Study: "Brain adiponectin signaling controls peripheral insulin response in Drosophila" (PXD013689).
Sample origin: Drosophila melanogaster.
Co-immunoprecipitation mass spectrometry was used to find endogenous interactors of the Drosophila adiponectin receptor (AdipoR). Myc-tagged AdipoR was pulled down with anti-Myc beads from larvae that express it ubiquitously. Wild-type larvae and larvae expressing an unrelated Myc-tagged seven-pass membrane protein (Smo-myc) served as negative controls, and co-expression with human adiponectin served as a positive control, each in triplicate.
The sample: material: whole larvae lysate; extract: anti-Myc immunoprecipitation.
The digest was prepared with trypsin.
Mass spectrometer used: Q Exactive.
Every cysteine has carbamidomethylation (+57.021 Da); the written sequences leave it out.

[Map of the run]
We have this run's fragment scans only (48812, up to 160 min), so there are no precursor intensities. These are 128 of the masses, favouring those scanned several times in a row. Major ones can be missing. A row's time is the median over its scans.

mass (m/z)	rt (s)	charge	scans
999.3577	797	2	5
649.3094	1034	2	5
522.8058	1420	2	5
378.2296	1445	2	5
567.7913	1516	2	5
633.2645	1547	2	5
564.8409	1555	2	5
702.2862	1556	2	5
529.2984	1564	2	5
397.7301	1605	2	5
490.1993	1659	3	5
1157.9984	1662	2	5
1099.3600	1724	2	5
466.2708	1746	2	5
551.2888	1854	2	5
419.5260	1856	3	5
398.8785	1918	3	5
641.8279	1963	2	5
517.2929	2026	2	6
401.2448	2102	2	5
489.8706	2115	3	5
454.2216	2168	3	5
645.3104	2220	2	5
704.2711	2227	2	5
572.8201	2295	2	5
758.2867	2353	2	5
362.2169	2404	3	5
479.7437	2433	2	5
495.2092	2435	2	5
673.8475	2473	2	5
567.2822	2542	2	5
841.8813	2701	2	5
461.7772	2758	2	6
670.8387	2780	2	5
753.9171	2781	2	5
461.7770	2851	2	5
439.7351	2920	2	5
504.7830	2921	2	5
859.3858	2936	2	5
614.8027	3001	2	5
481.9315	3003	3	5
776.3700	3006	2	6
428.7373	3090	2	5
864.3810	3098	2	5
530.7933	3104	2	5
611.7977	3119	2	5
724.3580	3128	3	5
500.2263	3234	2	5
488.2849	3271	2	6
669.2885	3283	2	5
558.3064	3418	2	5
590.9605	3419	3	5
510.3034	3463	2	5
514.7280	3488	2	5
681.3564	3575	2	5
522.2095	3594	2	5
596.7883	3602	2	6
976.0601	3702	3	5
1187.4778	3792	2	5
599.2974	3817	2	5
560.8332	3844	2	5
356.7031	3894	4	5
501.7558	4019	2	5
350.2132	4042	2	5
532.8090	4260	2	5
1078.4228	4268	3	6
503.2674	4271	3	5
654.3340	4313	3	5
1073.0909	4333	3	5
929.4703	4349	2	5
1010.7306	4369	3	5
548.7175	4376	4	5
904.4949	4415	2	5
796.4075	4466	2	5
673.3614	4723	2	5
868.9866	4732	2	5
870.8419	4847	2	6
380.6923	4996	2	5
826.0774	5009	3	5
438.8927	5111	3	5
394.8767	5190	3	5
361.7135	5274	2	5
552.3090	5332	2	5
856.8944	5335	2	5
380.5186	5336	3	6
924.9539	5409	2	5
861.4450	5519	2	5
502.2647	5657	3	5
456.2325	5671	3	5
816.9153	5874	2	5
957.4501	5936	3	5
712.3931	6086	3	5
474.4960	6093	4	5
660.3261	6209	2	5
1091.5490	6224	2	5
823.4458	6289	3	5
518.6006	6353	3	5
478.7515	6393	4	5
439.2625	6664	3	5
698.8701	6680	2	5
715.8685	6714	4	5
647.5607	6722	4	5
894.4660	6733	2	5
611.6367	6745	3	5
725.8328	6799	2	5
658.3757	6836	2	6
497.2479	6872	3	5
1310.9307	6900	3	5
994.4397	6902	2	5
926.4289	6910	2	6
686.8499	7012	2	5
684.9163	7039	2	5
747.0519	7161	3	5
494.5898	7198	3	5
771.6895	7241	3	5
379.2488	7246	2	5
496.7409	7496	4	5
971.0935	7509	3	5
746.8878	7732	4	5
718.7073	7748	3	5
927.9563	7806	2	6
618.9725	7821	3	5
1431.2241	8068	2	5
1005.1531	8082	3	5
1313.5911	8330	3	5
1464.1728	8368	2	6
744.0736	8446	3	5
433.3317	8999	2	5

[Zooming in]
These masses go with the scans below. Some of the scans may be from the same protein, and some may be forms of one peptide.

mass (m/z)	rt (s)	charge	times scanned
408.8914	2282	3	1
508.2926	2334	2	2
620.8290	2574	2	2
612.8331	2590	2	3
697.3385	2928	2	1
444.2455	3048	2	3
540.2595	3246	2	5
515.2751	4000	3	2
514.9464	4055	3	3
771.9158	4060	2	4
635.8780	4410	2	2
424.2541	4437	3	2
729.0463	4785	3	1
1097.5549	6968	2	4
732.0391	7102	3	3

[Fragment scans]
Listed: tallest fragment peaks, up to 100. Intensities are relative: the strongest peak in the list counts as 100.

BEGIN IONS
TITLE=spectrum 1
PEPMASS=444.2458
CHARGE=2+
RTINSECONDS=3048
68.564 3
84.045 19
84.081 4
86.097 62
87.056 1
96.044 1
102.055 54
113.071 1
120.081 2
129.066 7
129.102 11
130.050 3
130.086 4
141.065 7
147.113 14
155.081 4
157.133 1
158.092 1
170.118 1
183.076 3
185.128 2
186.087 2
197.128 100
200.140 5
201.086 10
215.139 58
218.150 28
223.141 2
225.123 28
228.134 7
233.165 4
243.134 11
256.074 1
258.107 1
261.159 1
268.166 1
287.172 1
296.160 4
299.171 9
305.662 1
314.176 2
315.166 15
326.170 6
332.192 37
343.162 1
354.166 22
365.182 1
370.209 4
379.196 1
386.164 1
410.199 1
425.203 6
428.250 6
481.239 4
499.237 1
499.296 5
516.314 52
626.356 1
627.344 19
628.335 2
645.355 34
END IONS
What each peak is:
mz,ion
147.113,y1
218.150,y2
332.192,y3
223.141,y4++
516.314,y5
645.355,y6
243.134,b2
129.102,y1-H2O
130.086,y1-NH3
200.140,y2-H2O
315.166,y3-NH3
428.250,y4-NH3
627.344,y6-H2O
628.335,y6-NH3
314.176,y6-H2O++
225.123,b2-H2O
354.166,b3-H2O
425.203,b4-H2O
102.055,a1
215.139,a2
157.133,int. AL-CO
158.092,int. NA-CO
183.076,int. EA-H2O
185.128,int. AL
186.087,int. NA
201.086,int. EA
228.134,int. LN
299.171,int. ALN
370.209,int. ALNA
84.045,immonium E-H2O
84.081,immonium K-NH3
86.097,immonium L/I
87.056,immonium N
Putative peptide: ELEALNAK
Match probability: 99%
Protein: Myosin heavy chain, muscle (Mhc, P05661)

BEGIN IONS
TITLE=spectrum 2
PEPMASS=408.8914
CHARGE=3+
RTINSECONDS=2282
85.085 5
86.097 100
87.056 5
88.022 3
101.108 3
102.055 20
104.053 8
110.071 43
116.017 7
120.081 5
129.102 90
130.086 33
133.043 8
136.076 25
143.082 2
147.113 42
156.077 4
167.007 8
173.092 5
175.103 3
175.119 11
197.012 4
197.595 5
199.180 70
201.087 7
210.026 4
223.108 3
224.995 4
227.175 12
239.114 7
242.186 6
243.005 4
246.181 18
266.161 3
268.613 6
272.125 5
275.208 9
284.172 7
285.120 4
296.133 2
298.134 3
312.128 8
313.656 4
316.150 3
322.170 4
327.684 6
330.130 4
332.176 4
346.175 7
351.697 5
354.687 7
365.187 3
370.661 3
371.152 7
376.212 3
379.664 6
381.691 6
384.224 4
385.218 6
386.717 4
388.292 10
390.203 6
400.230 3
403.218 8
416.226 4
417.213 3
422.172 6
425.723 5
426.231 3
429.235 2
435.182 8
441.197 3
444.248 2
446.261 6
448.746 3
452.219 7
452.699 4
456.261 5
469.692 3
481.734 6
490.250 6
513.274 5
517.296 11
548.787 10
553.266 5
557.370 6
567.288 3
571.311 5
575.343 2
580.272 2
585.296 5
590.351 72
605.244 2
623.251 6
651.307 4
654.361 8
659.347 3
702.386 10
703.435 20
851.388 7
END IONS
What each peak is:
mz,ion
147.113,y1
246.181,y2
446.261,y4
517.296,y5
654.361,y6
327.684,y6++
384.224,y7++
448.746,y8++
513.274,y9++
548.787,y10++
571.311,b5
354.687,b6++
390.203,b7++
425.723,b8++
490.250,b9++
129.102,y1-H2O
130.086,y1-NH3
429.235,y4-NH3
441.197,b4-NH3
346.175,b6-NH3++
381.691,b7-NH3++
417.213,b8-NH3++
481.734,b9-NH3++
101.108,a1
403.218,prec-NH3+++
272.125,int. AAE
330.130,int. AEE
86.097,immonium L/I
102.055,immonium E
110.071,immonium H
Putative peptide: KAEELHAAEVK
Match probability: 99%
Protein: Myosin heavy chain, muscle (Mhc, P05661)

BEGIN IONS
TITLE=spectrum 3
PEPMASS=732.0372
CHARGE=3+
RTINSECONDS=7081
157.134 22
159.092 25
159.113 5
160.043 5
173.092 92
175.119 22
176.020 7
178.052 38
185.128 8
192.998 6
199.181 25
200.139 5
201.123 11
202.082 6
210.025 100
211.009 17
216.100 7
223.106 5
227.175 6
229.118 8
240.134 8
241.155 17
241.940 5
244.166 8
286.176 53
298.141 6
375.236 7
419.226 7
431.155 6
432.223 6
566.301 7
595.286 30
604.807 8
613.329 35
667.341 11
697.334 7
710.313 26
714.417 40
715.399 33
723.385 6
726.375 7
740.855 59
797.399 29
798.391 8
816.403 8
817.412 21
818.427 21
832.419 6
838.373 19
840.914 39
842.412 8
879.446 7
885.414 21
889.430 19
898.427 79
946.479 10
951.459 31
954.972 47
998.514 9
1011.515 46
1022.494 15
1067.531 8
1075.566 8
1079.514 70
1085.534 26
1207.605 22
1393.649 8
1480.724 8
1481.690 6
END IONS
What each peak is:
mz,ion
175.119,y1
432.223,y3
595.286,y4
298.141,y4++
710.313,y5
838.373,y6
951.459,y7
1022.494,y8
1079.514,y9
1207.605,y10
697.334,y12++
1480.724,y13
740.855,y13++
797.399,y14++
840.914,y15++
898.427,y16++
954.972,y17++
1011.515,y18++
173.092,b2
286.176,b3
714.417,b7
889.430,y16-H2O++
613.329,b13-H2O++
726.375,prec-NH3+++
157.134,int. AL-CO
185.128,int. AL
199.181,int. LL-CO
201.123,int. SL
227.175,int. LL
229.118,int. LD
Putative peptide: TALLDSLSGEKGALQDYQER
Match probability: 99%
Protein: Myosin heavy chain, muscle (Mhc, P05661)

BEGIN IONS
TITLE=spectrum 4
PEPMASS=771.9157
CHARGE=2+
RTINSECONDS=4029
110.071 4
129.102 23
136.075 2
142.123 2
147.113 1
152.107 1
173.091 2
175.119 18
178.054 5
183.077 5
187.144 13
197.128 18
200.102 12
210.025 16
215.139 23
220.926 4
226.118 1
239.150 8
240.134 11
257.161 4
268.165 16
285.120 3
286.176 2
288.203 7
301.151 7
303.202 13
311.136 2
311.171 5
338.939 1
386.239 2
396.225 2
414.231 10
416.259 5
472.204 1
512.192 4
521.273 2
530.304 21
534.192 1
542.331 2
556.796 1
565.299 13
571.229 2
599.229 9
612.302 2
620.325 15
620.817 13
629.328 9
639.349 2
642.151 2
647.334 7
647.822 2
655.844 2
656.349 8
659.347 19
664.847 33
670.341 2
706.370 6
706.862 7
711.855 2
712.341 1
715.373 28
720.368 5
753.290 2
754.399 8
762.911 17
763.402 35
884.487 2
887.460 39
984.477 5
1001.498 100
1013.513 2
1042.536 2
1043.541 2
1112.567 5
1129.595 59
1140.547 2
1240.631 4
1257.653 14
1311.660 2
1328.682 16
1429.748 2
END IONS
What each peak is:
mz,ion
175.119,y1
288.203,y2
416.259,y3
530.304,y4
659.347,y5
887.460,y7
1001.498,y8
1129.595,y9
565.299,y9++
1257.653,y10
629.328,y10++
1328.682,y11
664.847,y11++
1429.748,y12
715.373,y12++
215.139,b2
286.176,b3
414.231,b4
542.331,b5
884.487,b8
1013.513,b9
984.477,y8-NH3
1112.567,y9-NH3
556.796,y9-NH3++
1240.631,y10-NH3
620.325,y10-H2O++
620.817,y10-NH3++
1311.660,y11-NH3
655.844,y11-H2O++
706.370,y12-H2O++
706.862,y12-NH3++
197.128,b2-H2O
268.165,b3-H2O
396.225,b4-H2O
639.349,b6-NH3
187.144,a2
386.239,a4
762.911,prec-H2O++
763.402,prec-NH3++
173.091,int. TA
200.102,int. AQ
257.161,int. QK
301.151,int. TAQ
472.204,int. NDLE
Putative peptide: LTAQKNDLENQLR
Match probability: 99%
Protein: Myosin heavy chain, muscle (Mhc, P05661)

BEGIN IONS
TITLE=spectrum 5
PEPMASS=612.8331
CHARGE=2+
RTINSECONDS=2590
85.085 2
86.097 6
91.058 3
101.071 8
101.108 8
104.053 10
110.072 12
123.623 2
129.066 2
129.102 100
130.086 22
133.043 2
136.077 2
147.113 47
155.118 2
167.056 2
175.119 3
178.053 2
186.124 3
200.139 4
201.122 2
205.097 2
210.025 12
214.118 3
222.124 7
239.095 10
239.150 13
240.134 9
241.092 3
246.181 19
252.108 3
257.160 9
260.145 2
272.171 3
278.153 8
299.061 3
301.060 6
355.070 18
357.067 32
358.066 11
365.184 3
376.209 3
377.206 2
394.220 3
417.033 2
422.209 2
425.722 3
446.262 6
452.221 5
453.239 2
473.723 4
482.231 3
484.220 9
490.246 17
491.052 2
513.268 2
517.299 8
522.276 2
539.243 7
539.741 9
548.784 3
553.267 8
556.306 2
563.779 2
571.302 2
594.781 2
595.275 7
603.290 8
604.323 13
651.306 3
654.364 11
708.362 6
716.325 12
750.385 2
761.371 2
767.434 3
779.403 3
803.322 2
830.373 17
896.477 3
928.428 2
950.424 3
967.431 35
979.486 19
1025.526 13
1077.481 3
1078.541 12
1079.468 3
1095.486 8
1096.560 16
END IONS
The same neutral mass as scan 2, at another charge, but 5 min later. Shared peaks include scan 2's b9++, y1, y2, y4, y5, y6, y9++ and y10++.
What each peak is:
mz,ion
147.113,y1
246.181,y2
446.262,y4
517.299,y5
654.364,y6
767.434,y7
896.477,y8
1025.526,y9
513.268,y9++
1096.560,y10
548.784,y10++
200.139,b2
571.302,b5
708.362,b6
779.403,b7
425.722,b8++
979.486,b9
490.246,b9++
1078.541,b10
129.102,y1-H2O
130.086,y1-NH3
101.108,a1
604.323,prec-NH3++
86.097,immonium L/I
110.072,immonium H
Putative peptide: KAEELHAAEVK
Match probability: 99%
Protein: Myosin heavy chain, muscle (Mhc, P05661)
Probably mixed in: KQHNYTSSMK, charge 2, m/z 612.29; its peaks: b2 257.160, y2 278.153, y3 365.184, b3 394.220, y5 553.267, y6 716.325, y7 830.373, y8 967.431, b9 1077.481, y9 1095.486

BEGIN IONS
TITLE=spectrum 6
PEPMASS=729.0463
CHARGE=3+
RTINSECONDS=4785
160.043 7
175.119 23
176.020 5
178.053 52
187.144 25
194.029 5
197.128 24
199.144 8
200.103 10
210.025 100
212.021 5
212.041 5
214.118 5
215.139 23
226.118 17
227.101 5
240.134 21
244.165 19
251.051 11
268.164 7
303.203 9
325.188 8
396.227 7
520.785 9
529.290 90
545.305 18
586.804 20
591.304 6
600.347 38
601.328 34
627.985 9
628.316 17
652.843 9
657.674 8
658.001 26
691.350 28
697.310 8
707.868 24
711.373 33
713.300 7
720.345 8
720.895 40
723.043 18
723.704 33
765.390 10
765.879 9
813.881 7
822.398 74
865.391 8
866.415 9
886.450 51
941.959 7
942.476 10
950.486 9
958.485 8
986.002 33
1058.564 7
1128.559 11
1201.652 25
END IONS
Relative to scan 4, this peptide measures about 642.30 Da heavier. Shared peaks include that scan's b2 and y1. Shifted by that mass, divided by the ion's charge: scan 4's y9++ to 886.450 (y14++ here), y10++ to 950.486 (y15++ here), y11++ to 986.002 (y16++ here).
What each peak is:
mz,ion
175.119,y1
545.305,y4
529.290,y8++
586.804,y9++
707.868,y11++
765.390,y12++
822.398,y13++
886.450,y14++
950.486,y15++
986.002,y16++
691.350,y17+++
215.139,b2
1128.559,b10
520.785,y8-NH3++
813.881,y13-NH3++
941.959,y15-NH3++
197.128,b2-H2O
268.164,b3-H2O
396.227,b4-H2O
187.144,a2
723.043,prec-H2O+++
200.103,int. AQ
Putative peptide: LTAQKNDLEN[+0.9840]QLRDIQER
Match probability: 95%
Protein: Myosin heavy chain, muscle (Mhc, P05661)

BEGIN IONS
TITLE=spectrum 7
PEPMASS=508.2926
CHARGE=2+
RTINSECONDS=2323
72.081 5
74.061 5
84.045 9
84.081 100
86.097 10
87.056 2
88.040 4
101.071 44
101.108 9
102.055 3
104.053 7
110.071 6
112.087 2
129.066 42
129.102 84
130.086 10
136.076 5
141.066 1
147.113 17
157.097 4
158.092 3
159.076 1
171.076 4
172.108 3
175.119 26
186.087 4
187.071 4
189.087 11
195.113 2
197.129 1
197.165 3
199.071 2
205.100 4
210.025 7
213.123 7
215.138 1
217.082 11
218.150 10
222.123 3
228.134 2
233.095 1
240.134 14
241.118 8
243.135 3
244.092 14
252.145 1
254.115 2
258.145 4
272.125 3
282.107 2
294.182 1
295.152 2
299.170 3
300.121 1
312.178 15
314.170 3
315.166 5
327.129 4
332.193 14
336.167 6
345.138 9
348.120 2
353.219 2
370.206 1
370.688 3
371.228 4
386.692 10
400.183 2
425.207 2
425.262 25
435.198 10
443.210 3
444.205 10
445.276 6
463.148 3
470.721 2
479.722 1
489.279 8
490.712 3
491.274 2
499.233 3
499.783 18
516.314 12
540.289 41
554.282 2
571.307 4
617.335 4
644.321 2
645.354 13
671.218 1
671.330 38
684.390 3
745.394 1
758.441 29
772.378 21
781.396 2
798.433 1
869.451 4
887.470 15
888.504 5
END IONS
Compared with scan 1, this peptide measures about 128.09 Da heavier. Shared peaks include that scan's y1, y2, y3, y5 and y6. Shifted by that mass: that scan's b2 to 371.228 (b3 here).
What each peak is:
mz,ion
147.113,y1
218.150,y2
332.193,y3
445.276,y4
516.314,y5
645.354,y6
758.441,y7
258.145,b2
371.228,b3
571.307,b5
684.390,b6
798.433,b7
129.102,y1-H2O
130.086,y1-NH3
315.166,y3-NH3
240.134,b2-H2O
241.118,b2-NH3
353.219,b3-H2O
554.282,b5-NH3
101.108,a1
499.783,prec-NH3++
299.170,int. ALN
314.170,int. LEA
370.206,int. ALNA
443.210,int. ELEA
84.045,immonium E-H2O
84.081,immonium K-NH3
86.097,immonium L/I
87.056,immonium N
102.055,immonium E
Putative peptide: KELEALNAK
Match probability: 99%
Protein: Myosin heavy chain, muscle (Mhc, P05661)
Probably mixed in: GADTMDIHR, charge 2, m/z 508.24; its peaks: b2 129.066, y1 175.119, b3 244.092, y2 312.178, b4 345.138, y3 425.262, y4 540.289, y5 671.330, y6 772.378

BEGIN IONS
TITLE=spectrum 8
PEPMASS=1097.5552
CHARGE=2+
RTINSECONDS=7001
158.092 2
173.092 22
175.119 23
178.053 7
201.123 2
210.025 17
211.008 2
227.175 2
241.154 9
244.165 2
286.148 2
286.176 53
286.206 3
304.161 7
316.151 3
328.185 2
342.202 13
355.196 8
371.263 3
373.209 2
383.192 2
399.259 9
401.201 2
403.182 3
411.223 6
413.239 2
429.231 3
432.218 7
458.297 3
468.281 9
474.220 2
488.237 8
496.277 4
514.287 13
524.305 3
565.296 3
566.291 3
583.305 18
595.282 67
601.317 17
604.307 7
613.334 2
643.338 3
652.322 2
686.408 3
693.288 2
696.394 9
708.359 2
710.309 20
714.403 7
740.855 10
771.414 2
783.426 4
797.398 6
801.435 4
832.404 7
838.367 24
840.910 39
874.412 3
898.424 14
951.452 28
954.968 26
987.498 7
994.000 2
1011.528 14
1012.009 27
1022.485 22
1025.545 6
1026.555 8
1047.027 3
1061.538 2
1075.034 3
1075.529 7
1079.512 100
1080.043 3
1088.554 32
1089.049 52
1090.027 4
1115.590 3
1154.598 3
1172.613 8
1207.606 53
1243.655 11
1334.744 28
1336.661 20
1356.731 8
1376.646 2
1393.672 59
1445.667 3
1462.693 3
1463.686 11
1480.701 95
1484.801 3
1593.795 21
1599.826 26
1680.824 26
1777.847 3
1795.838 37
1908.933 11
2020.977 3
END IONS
Same neutral mass as scan 3, at another charge. The peaks in common include scan 3's y9, y10, y13, y13++, y14++, y15++, y16++ and y17++.
What each peak is:
mz,ion
175.119,y1
304.161,y2
432.218,y3
595.282,y4
710.309,y5
838.367,y6
951.452,y7
1022.485,y8
1079.512,y9
1207.606,y10
604.307,y10++
1336.661,y11
1393.672,y12
1480.701,y13
740.855,y13++
1593.795,y14
797.398,y14++
1680.824,y15
840.910,y15++
1795.838,y16
898.424,y16++
1908.933,y17
954.968,y17++
1047.027,y19++
173.092,b2
286.176,b3
399.259,b4
514.287,b5
601.317,b6
714.403,b7
801.435,b8
987.498,b10
1115.590,b11
1172.613,b12
1243.655,b13
1356.731,b14
1484.801,b15
1599.826,b16
158.092,y1-NH3
286.148,y2-H2O
693.288,y5-NH3
1376.646,y12-NH3
1462.693,y13-H2O
1463.686,y13-NH3
832.404,y15-NH3++
1777.847,y16-H2O
496.277,b5-H2O
583.305,b6-H2O
696.394,b7-H2O
783.426,b8-H2O
1154.598,b12-H2O
371.263,a4
686.408,a7
1088.554,prec-H2O++
1089.049,prec-NH3++
201.123,int. SL
227.175,int. LL
316.151,int. LDS
342.202,int. LLD
403.182,int. DSLS
413.239,int. ALLD
429.231,int. LLDS
Putative peptide: TALLDSLSGEKGALQDYQER
Match probability: 99%
Protein: Myosin heavy chain, muscle (Mhc, P05661)

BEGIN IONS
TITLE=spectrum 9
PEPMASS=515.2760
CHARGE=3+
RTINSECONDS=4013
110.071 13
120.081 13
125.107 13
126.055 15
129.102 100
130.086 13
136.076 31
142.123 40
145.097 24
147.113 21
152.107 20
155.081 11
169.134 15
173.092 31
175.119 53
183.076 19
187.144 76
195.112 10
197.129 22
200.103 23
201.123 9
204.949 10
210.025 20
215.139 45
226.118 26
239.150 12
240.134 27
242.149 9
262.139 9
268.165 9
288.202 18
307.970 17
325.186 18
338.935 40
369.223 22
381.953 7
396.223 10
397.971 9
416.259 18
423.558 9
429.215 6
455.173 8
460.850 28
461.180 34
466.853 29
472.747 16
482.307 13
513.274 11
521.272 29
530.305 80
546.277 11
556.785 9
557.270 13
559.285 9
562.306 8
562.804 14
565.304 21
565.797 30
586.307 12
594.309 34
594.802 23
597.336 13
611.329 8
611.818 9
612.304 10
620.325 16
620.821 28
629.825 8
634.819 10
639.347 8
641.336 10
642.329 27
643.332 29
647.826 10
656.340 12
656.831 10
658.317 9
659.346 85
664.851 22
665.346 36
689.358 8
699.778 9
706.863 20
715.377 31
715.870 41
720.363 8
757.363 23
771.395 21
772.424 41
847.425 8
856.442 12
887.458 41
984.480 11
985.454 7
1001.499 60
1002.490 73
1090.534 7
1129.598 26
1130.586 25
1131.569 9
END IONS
Relative to scan 4, the neutral mass is about 0.99 Da heavier. Shared peaks include scan 4's b2, y1, y2, y3, y4, y5 and y7. Shifted by that mass, divided by the ion's charge: scan 4's y8 to 1002.490, y9 to 1130.586, y9++ to 565.797, y10++ to 629.825, y11++ to 665.346.
What each peak is:
mz,ion
175.119,y1
288.202,y2
416.259,y3
530.305,y4
659.346,y5
772.424,y6
887.458,y7
1002.490,y8
1130.586,y9
565.797,y9++
629.825,y10++
665.346,y11++
715.870,y12++
215.139,b2
513.274,y4-NH3
641.336,y5-H2O
642.329,y5-NH3
984.480,y8-H2O
985.454,y8-NH3
556.785,y9-H2O++
557.270,y9-NH3++
620.821,y10-H2O++
656.340,y11-H2O++
656.831,y11-NH3++
706.863,y12-H2O++
197.129,b2-H2O
268.165,b3-H2O
396.223,b4-H2O
639.347,b6-H2O
187.144,a2
145.097,int. TA-CO
155.081,int. TA-H2O
173.092,int. TA
200.103,int. AQ
242.149,int. QL
Putative peptide: LTAQKN[+0.9840]DLENQLR
Match probability: 80%
Other possibilities: LTAQKNDLENQLR picked at isotope +1 (15%)
Deamidation and a 13C precursor both add about 1 Da.
Protein: Myosin heavy chain, muscle (Mhc, P05661)

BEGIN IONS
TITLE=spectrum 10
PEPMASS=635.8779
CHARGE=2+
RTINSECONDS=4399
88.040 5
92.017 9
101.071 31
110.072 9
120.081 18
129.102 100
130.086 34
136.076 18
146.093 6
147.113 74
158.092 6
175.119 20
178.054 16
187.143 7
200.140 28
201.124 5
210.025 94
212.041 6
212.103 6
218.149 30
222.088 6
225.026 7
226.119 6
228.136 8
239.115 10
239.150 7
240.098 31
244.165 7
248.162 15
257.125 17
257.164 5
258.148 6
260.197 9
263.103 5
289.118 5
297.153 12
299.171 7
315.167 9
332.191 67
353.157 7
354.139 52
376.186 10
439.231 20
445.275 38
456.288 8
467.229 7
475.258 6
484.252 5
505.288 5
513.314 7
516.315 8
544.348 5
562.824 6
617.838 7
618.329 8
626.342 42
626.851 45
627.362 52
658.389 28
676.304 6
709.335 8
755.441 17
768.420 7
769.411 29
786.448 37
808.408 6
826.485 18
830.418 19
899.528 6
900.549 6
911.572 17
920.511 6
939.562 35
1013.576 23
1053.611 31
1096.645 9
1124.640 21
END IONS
Relative to scan 7, this peptide measures about 255.17 Da heavier. The peaks in common include scan 7's y1, y2, y3, y4 and y5. Shifted by that mass: that scan's b2 to 513.314 (b4 here), b5 to 826.485 (b7 here), b6 to 939.562 (b8 here), b7 to 1053.611 (b9 here).
What each peak is:
mz,ion
147.113,y1
218.149,y2
332.191,y3
445.275,y4
516.315,y5
513.314,b4
755.441,b6
826.485,b7
939.562,b8
1053.611,b9
1124.640,b10
562.824,b10++
129.102,y1-H2O
130.086,y1-NH3
200.140,y2-H2O
201.124,y2-NH3
315.167,y3-NH3
239.150,b2-NH3
911.572,a8
1096.645,a10
627.362,prec-NH3++
299.171,int. ALN
Putative peptide: VRKELEALNAK
Match probability: 99%
Protein: Myosin heavy chain, muscle (Mhc, P05661)

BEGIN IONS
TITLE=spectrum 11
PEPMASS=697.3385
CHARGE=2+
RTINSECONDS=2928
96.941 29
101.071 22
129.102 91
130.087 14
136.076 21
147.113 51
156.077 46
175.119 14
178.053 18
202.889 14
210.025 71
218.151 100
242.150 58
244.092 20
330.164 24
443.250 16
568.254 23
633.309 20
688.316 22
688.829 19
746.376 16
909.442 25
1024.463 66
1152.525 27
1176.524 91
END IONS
What each peak is:
mz,ion
147.113,y1
218.151,y2
746.376,y6
909.442,y7
1024.463,y8
1152.525,y9
633.309,y10++
242.150,b3
1176.524,b10
129.102,y1-H2O
130.087,y1-NH3
568.254,y9-NH3++
101.071,a2
688.829,prec-NH3++
244.092,int. QD
136.076,immonium Y
Putative peptide: GALQDYQERN[+0.9840]AK
Match probability: 99%
Protein: Myosin heavy chain, muscle (Mhc, P05661)

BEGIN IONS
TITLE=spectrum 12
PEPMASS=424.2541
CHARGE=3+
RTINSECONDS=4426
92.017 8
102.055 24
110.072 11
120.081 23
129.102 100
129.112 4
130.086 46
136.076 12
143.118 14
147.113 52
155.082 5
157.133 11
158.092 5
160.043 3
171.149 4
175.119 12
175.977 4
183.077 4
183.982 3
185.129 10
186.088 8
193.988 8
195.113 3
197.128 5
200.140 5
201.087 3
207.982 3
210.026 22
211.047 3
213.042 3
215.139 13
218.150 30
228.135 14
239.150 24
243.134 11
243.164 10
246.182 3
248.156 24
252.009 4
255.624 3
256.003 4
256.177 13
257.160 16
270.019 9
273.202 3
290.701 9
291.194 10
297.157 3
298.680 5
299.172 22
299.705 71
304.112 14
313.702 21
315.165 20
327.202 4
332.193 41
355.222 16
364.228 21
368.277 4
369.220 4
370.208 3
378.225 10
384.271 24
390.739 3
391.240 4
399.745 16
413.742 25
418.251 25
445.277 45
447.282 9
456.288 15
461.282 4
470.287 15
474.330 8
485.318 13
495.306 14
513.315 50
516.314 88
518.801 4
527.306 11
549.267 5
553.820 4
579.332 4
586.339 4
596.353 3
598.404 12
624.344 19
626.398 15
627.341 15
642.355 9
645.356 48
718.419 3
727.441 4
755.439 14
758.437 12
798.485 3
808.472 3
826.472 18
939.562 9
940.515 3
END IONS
Same neutral mass as scan 10, in a different charge state and at about the same time. Shared peaks include that scan's b6, b7, b8, y1, y2, y3, y4 and y5.
What each peak is:
mz,ion
147.113,y1
218.150,y2
332.193,y3
445.277,y4
516.314,y5
645.356,y6
758.437,y7
586.339,y10++
256.177,b2
384.271,b3
513.315,b4
257.160,b4++
626.398,b5
313.702,b5++
755.439,b6
378.225,b6++
826.472,b7
413.742,b7++
939.562,b8
470.287,b8++
527.306,b9++
129.102,y1-H2O
130.086,y1-NH3
200.140,y2-H2O
315.165,y3-NH3
627.341,y6-H2O
239.150,b2-NH3
120.081,b2-NH3++
495.306,b4-H2O
248.156,b4-H2O++
369.220,b6-H2O++
808.472,b7-H2O
461.282,b8-H2O++
553.820,b10-H2O++
485.318,a4
598.404,a5
727.441,a6
798.485,a7
418.251,prec-H2O+++
157.133,int. AL-CO
158.092,int. NA-CO
183.077,int. EA-H2O
185.129,int. AL
186.088,int. NA
201.087,int. EA
215.139,int. EL-CO
228.135,int. LN
243.134,int. EL
299.172,int. ALN
370.208,int. ALNA
102.055,immonium E
129.112,immonium R
Putative peptide: VRKELEALNAK
Match probability: 99%
Protein: Myosin heavy chain, muscle (Mhc, P05661)

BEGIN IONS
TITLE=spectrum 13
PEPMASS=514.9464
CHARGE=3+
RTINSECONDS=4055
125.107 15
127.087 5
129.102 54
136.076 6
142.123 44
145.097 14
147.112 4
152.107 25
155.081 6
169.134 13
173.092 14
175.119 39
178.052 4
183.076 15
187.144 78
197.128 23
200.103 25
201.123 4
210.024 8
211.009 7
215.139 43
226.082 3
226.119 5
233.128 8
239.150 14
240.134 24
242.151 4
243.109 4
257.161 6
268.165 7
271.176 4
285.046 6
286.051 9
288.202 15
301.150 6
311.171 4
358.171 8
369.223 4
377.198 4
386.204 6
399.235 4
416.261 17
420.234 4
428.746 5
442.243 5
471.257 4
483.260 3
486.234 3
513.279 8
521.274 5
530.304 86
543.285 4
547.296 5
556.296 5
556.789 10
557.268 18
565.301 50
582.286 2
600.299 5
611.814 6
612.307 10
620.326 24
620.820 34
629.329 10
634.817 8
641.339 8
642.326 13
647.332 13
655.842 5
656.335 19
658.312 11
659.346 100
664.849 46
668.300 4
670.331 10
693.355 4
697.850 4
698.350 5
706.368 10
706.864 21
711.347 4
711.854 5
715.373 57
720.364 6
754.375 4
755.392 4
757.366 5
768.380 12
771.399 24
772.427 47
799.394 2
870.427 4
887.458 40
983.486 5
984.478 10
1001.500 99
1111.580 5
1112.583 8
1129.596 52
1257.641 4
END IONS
Same neutral mass as scan 4, in a different charge state and at about the same time. The peaks in common include that scan's y5, y7, y8, y9, y9++, y10++, y11++ and y12++.
What each peak is:
mz,ion
175.119,y1
288.202,y2
416.261,y3
530.304,y4
659.346,y5
772.427,y6
887.458,y7
1001.500,y8
1129.596,y9
565.301,y9++
629.329,y10++
664.849,y11++
715.373,y12++
215.139,b2
771.399,b7
386.204,b7++
271.176,y2-NH3
399.235,y3-NH3
513.279,y4-NH3
641.339,y5-H2O
642.326,y5-NH3
870.427,y7-NH3
983.486,y8-H2O
984.478,y8-NH3
1111.580,y9-H2O
556.296,y9-H2O++
556.789,y9-NH3++
620.326,y10-H2O++
620.820,y10-NH3++
655.842,y11-H2O++
656.335,y11-NH3++
706.368,y12-H2O++
706.864,y12-NH3++
197.128,b2-H2O
268.165,b3-H2O
754.375,b7-NH3
377.198,b7-H2O++
187.144,a2
145.097,int. TA-CO
155.081,int. TA-H2O
173.092,int. TA
200.103,int. AQ
242.151,int. QL
243.109,int. NQ
257.161,int. QK
301.150,int. TAQ
358.171,int. KND
442.243,int. AQKN
471.257,int. KNDL
Putative peptide: LTAQKNDLENQLR
Match probability: 99%
Protein: Myosin heavy chain, muscle (Mhc, P05661)

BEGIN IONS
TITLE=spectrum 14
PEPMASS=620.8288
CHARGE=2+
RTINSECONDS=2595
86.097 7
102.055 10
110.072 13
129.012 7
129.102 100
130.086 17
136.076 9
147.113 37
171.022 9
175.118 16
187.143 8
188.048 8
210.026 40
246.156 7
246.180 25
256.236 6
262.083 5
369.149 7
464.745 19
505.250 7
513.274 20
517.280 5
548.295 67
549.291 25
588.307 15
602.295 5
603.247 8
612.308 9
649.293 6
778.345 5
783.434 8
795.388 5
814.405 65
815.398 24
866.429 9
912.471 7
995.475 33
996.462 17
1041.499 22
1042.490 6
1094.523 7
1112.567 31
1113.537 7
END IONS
Relative to scan 5, the neutral mass is about 15.99 Da heavier. Recurring here: scan 5's y1 and y2. Shifted by that mass: that scan's b7 to 795.388, b9 to 995.475, y7 to 783.434, y8 to 912.471, y10 to 1112.567.
What each peak is:
mz,ion
147.113,y1
246.180,y2
783.434,y7
912.471,y8
1112.567,y10
795.388,b7
866.429,b8
995.475,b9
129.102,y1-H2O
130.086,y1-NH3
612.308,prec-NH3++
86.097,immonium L/I
102.055,immonium E
110.072,immonium H
Putative peptide: KAEELH[+15.9949]AAEVK
Match probability: 70%
Protein: Myosin heavy chain, muscle (Mhc, P05661), if the peptide is right

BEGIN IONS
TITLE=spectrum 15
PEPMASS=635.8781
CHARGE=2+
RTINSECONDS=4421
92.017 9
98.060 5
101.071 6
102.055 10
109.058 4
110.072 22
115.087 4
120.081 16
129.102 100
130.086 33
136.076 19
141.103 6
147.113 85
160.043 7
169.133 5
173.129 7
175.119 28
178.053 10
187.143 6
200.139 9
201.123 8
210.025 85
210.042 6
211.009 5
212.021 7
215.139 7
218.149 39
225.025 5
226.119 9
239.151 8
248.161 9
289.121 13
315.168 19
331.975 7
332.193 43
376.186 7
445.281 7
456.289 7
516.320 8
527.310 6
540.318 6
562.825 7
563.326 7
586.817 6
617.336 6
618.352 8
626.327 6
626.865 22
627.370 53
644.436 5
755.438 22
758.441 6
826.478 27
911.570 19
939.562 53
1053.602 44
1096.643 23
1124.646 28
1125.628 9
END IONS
Same precursor as scan 10 and at about the same time. Recurring here: that scan's b9, b10, b10++, y1, y2, y3, y4 and y5.
What each peak is:
mz,ion
147.113,y1
218.149,y2
332.193,y3
445.281,y4
516.320,y5
758.441,y7
755.438,b6
826.478,b7
939.562,b8
1053.602,b9
527.310,b9++
1124.646,b10
562.825,b10++
129.102,y1-H2O
130.086,y1-NH3
200.139,y2-H2O
201.123,y2-NH3
315.168,y3-NH3
239.151,b2-NH3
911.570,a8
1096.643,a10
626.865,prec-H2O++
627.370,prec-NH3++
102.055,immonium E
563.326,b10++ iso1
Putative peptide: VRKELEALNAK
Match probability: 99%
Protein: Myosin heavy chain, muscle (Mhc, P05661)

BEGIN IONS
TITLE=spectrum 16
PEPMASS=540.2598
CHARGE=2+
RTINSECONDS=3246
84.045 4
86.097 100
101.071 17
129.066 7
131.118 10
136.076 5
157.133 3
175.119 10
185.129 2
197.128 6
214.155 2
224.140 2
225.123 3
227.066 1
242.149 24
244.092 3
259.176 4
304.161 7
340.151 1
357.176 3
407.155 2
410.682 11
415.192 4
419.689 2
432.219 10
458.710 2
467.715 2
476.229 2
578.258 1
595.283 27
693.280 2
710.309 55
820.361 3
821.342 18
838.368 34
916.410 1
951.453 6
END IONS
Compared with scan 3, this peptide measures about 1114.58 Da lighter. The peaks in common include that scan's y1, y3, y4, y5, y6 and y7.
What each peak is:
mz,ion
175.119,y1
304.161,y2
432.219,y3
595.283,y4
710.309,y5
838.368,y6
419.689,y6++
951.453,y7
476.229,y7++
129.066,b2
242.149,b3
415.192,y3-NH3
578.258,y4-NH3
693.280,y5-NH3
820.361,y6-H2O
821.342,y6-NH3
410.682,y6-H2O++
467.715,y7-NH3++
224.140,b3-H2O
101.071,a2
214.155,a3
157.133,int. AL-CO
185.129,int. AL
244.092,int. QD
357.176,int. LQD
407.155,int. QDY
84.045,immonium E-H2O
86.097,immonium L/I
136.076,immonium Y
Putative peptide: GALQDYQER
Match probability: 99%
Protein: Myosin heavy chain, muscle (Mhc, P05661)

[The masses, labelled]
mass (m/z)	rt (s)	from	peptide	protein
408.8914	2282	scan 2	KAEELHAAEVK	Mhc
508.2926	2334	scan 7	KELEALNAK	Mhc
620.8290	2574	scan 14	KAEELH[+15.9949]AAEVK (uncertain)	Mhc, if the peptide is right
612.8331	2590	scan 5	KAEELHAAEVK	Mhc
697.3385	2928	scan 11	GALQDYQERN[+0.9840]AK	Mhc
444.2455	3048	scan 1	ELEALNAK	Mhc
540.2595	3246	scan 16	GALQDYQER	Mhc
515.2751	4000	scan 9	LTAQKN[+0.9840]DLENQLR (uncertain)	Mhc
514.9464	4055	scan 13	LTAQKNDLENQLR	Mhc
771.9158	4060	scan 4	LTAQKNDLENQLR	Mhc
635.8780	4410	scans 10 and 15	VRKELEALNAK	Mhc
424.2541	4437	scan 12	VRKELEALNAK	Mhc
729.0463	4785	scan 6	LTAQKNDLEN[+0.9840]QLRDIQER	Mhc
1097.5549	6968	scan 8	TALLDSLSGEKGALQDYQER	Mhc
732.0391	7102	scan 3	TALLDSLSGEKGALQDYQER	Mhc

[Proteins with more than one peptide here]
- Scans 1, 2, 3, 4, 5, 6, 7, 8, 9, 10, 11, 12, 13, 15 and 16: 9 peptides of Myosin heavy chain, muscle (Mhc, P05661). These scans cover residues 857-878 and 884-924 of its 1962 residues. Scan 14 may belong here too.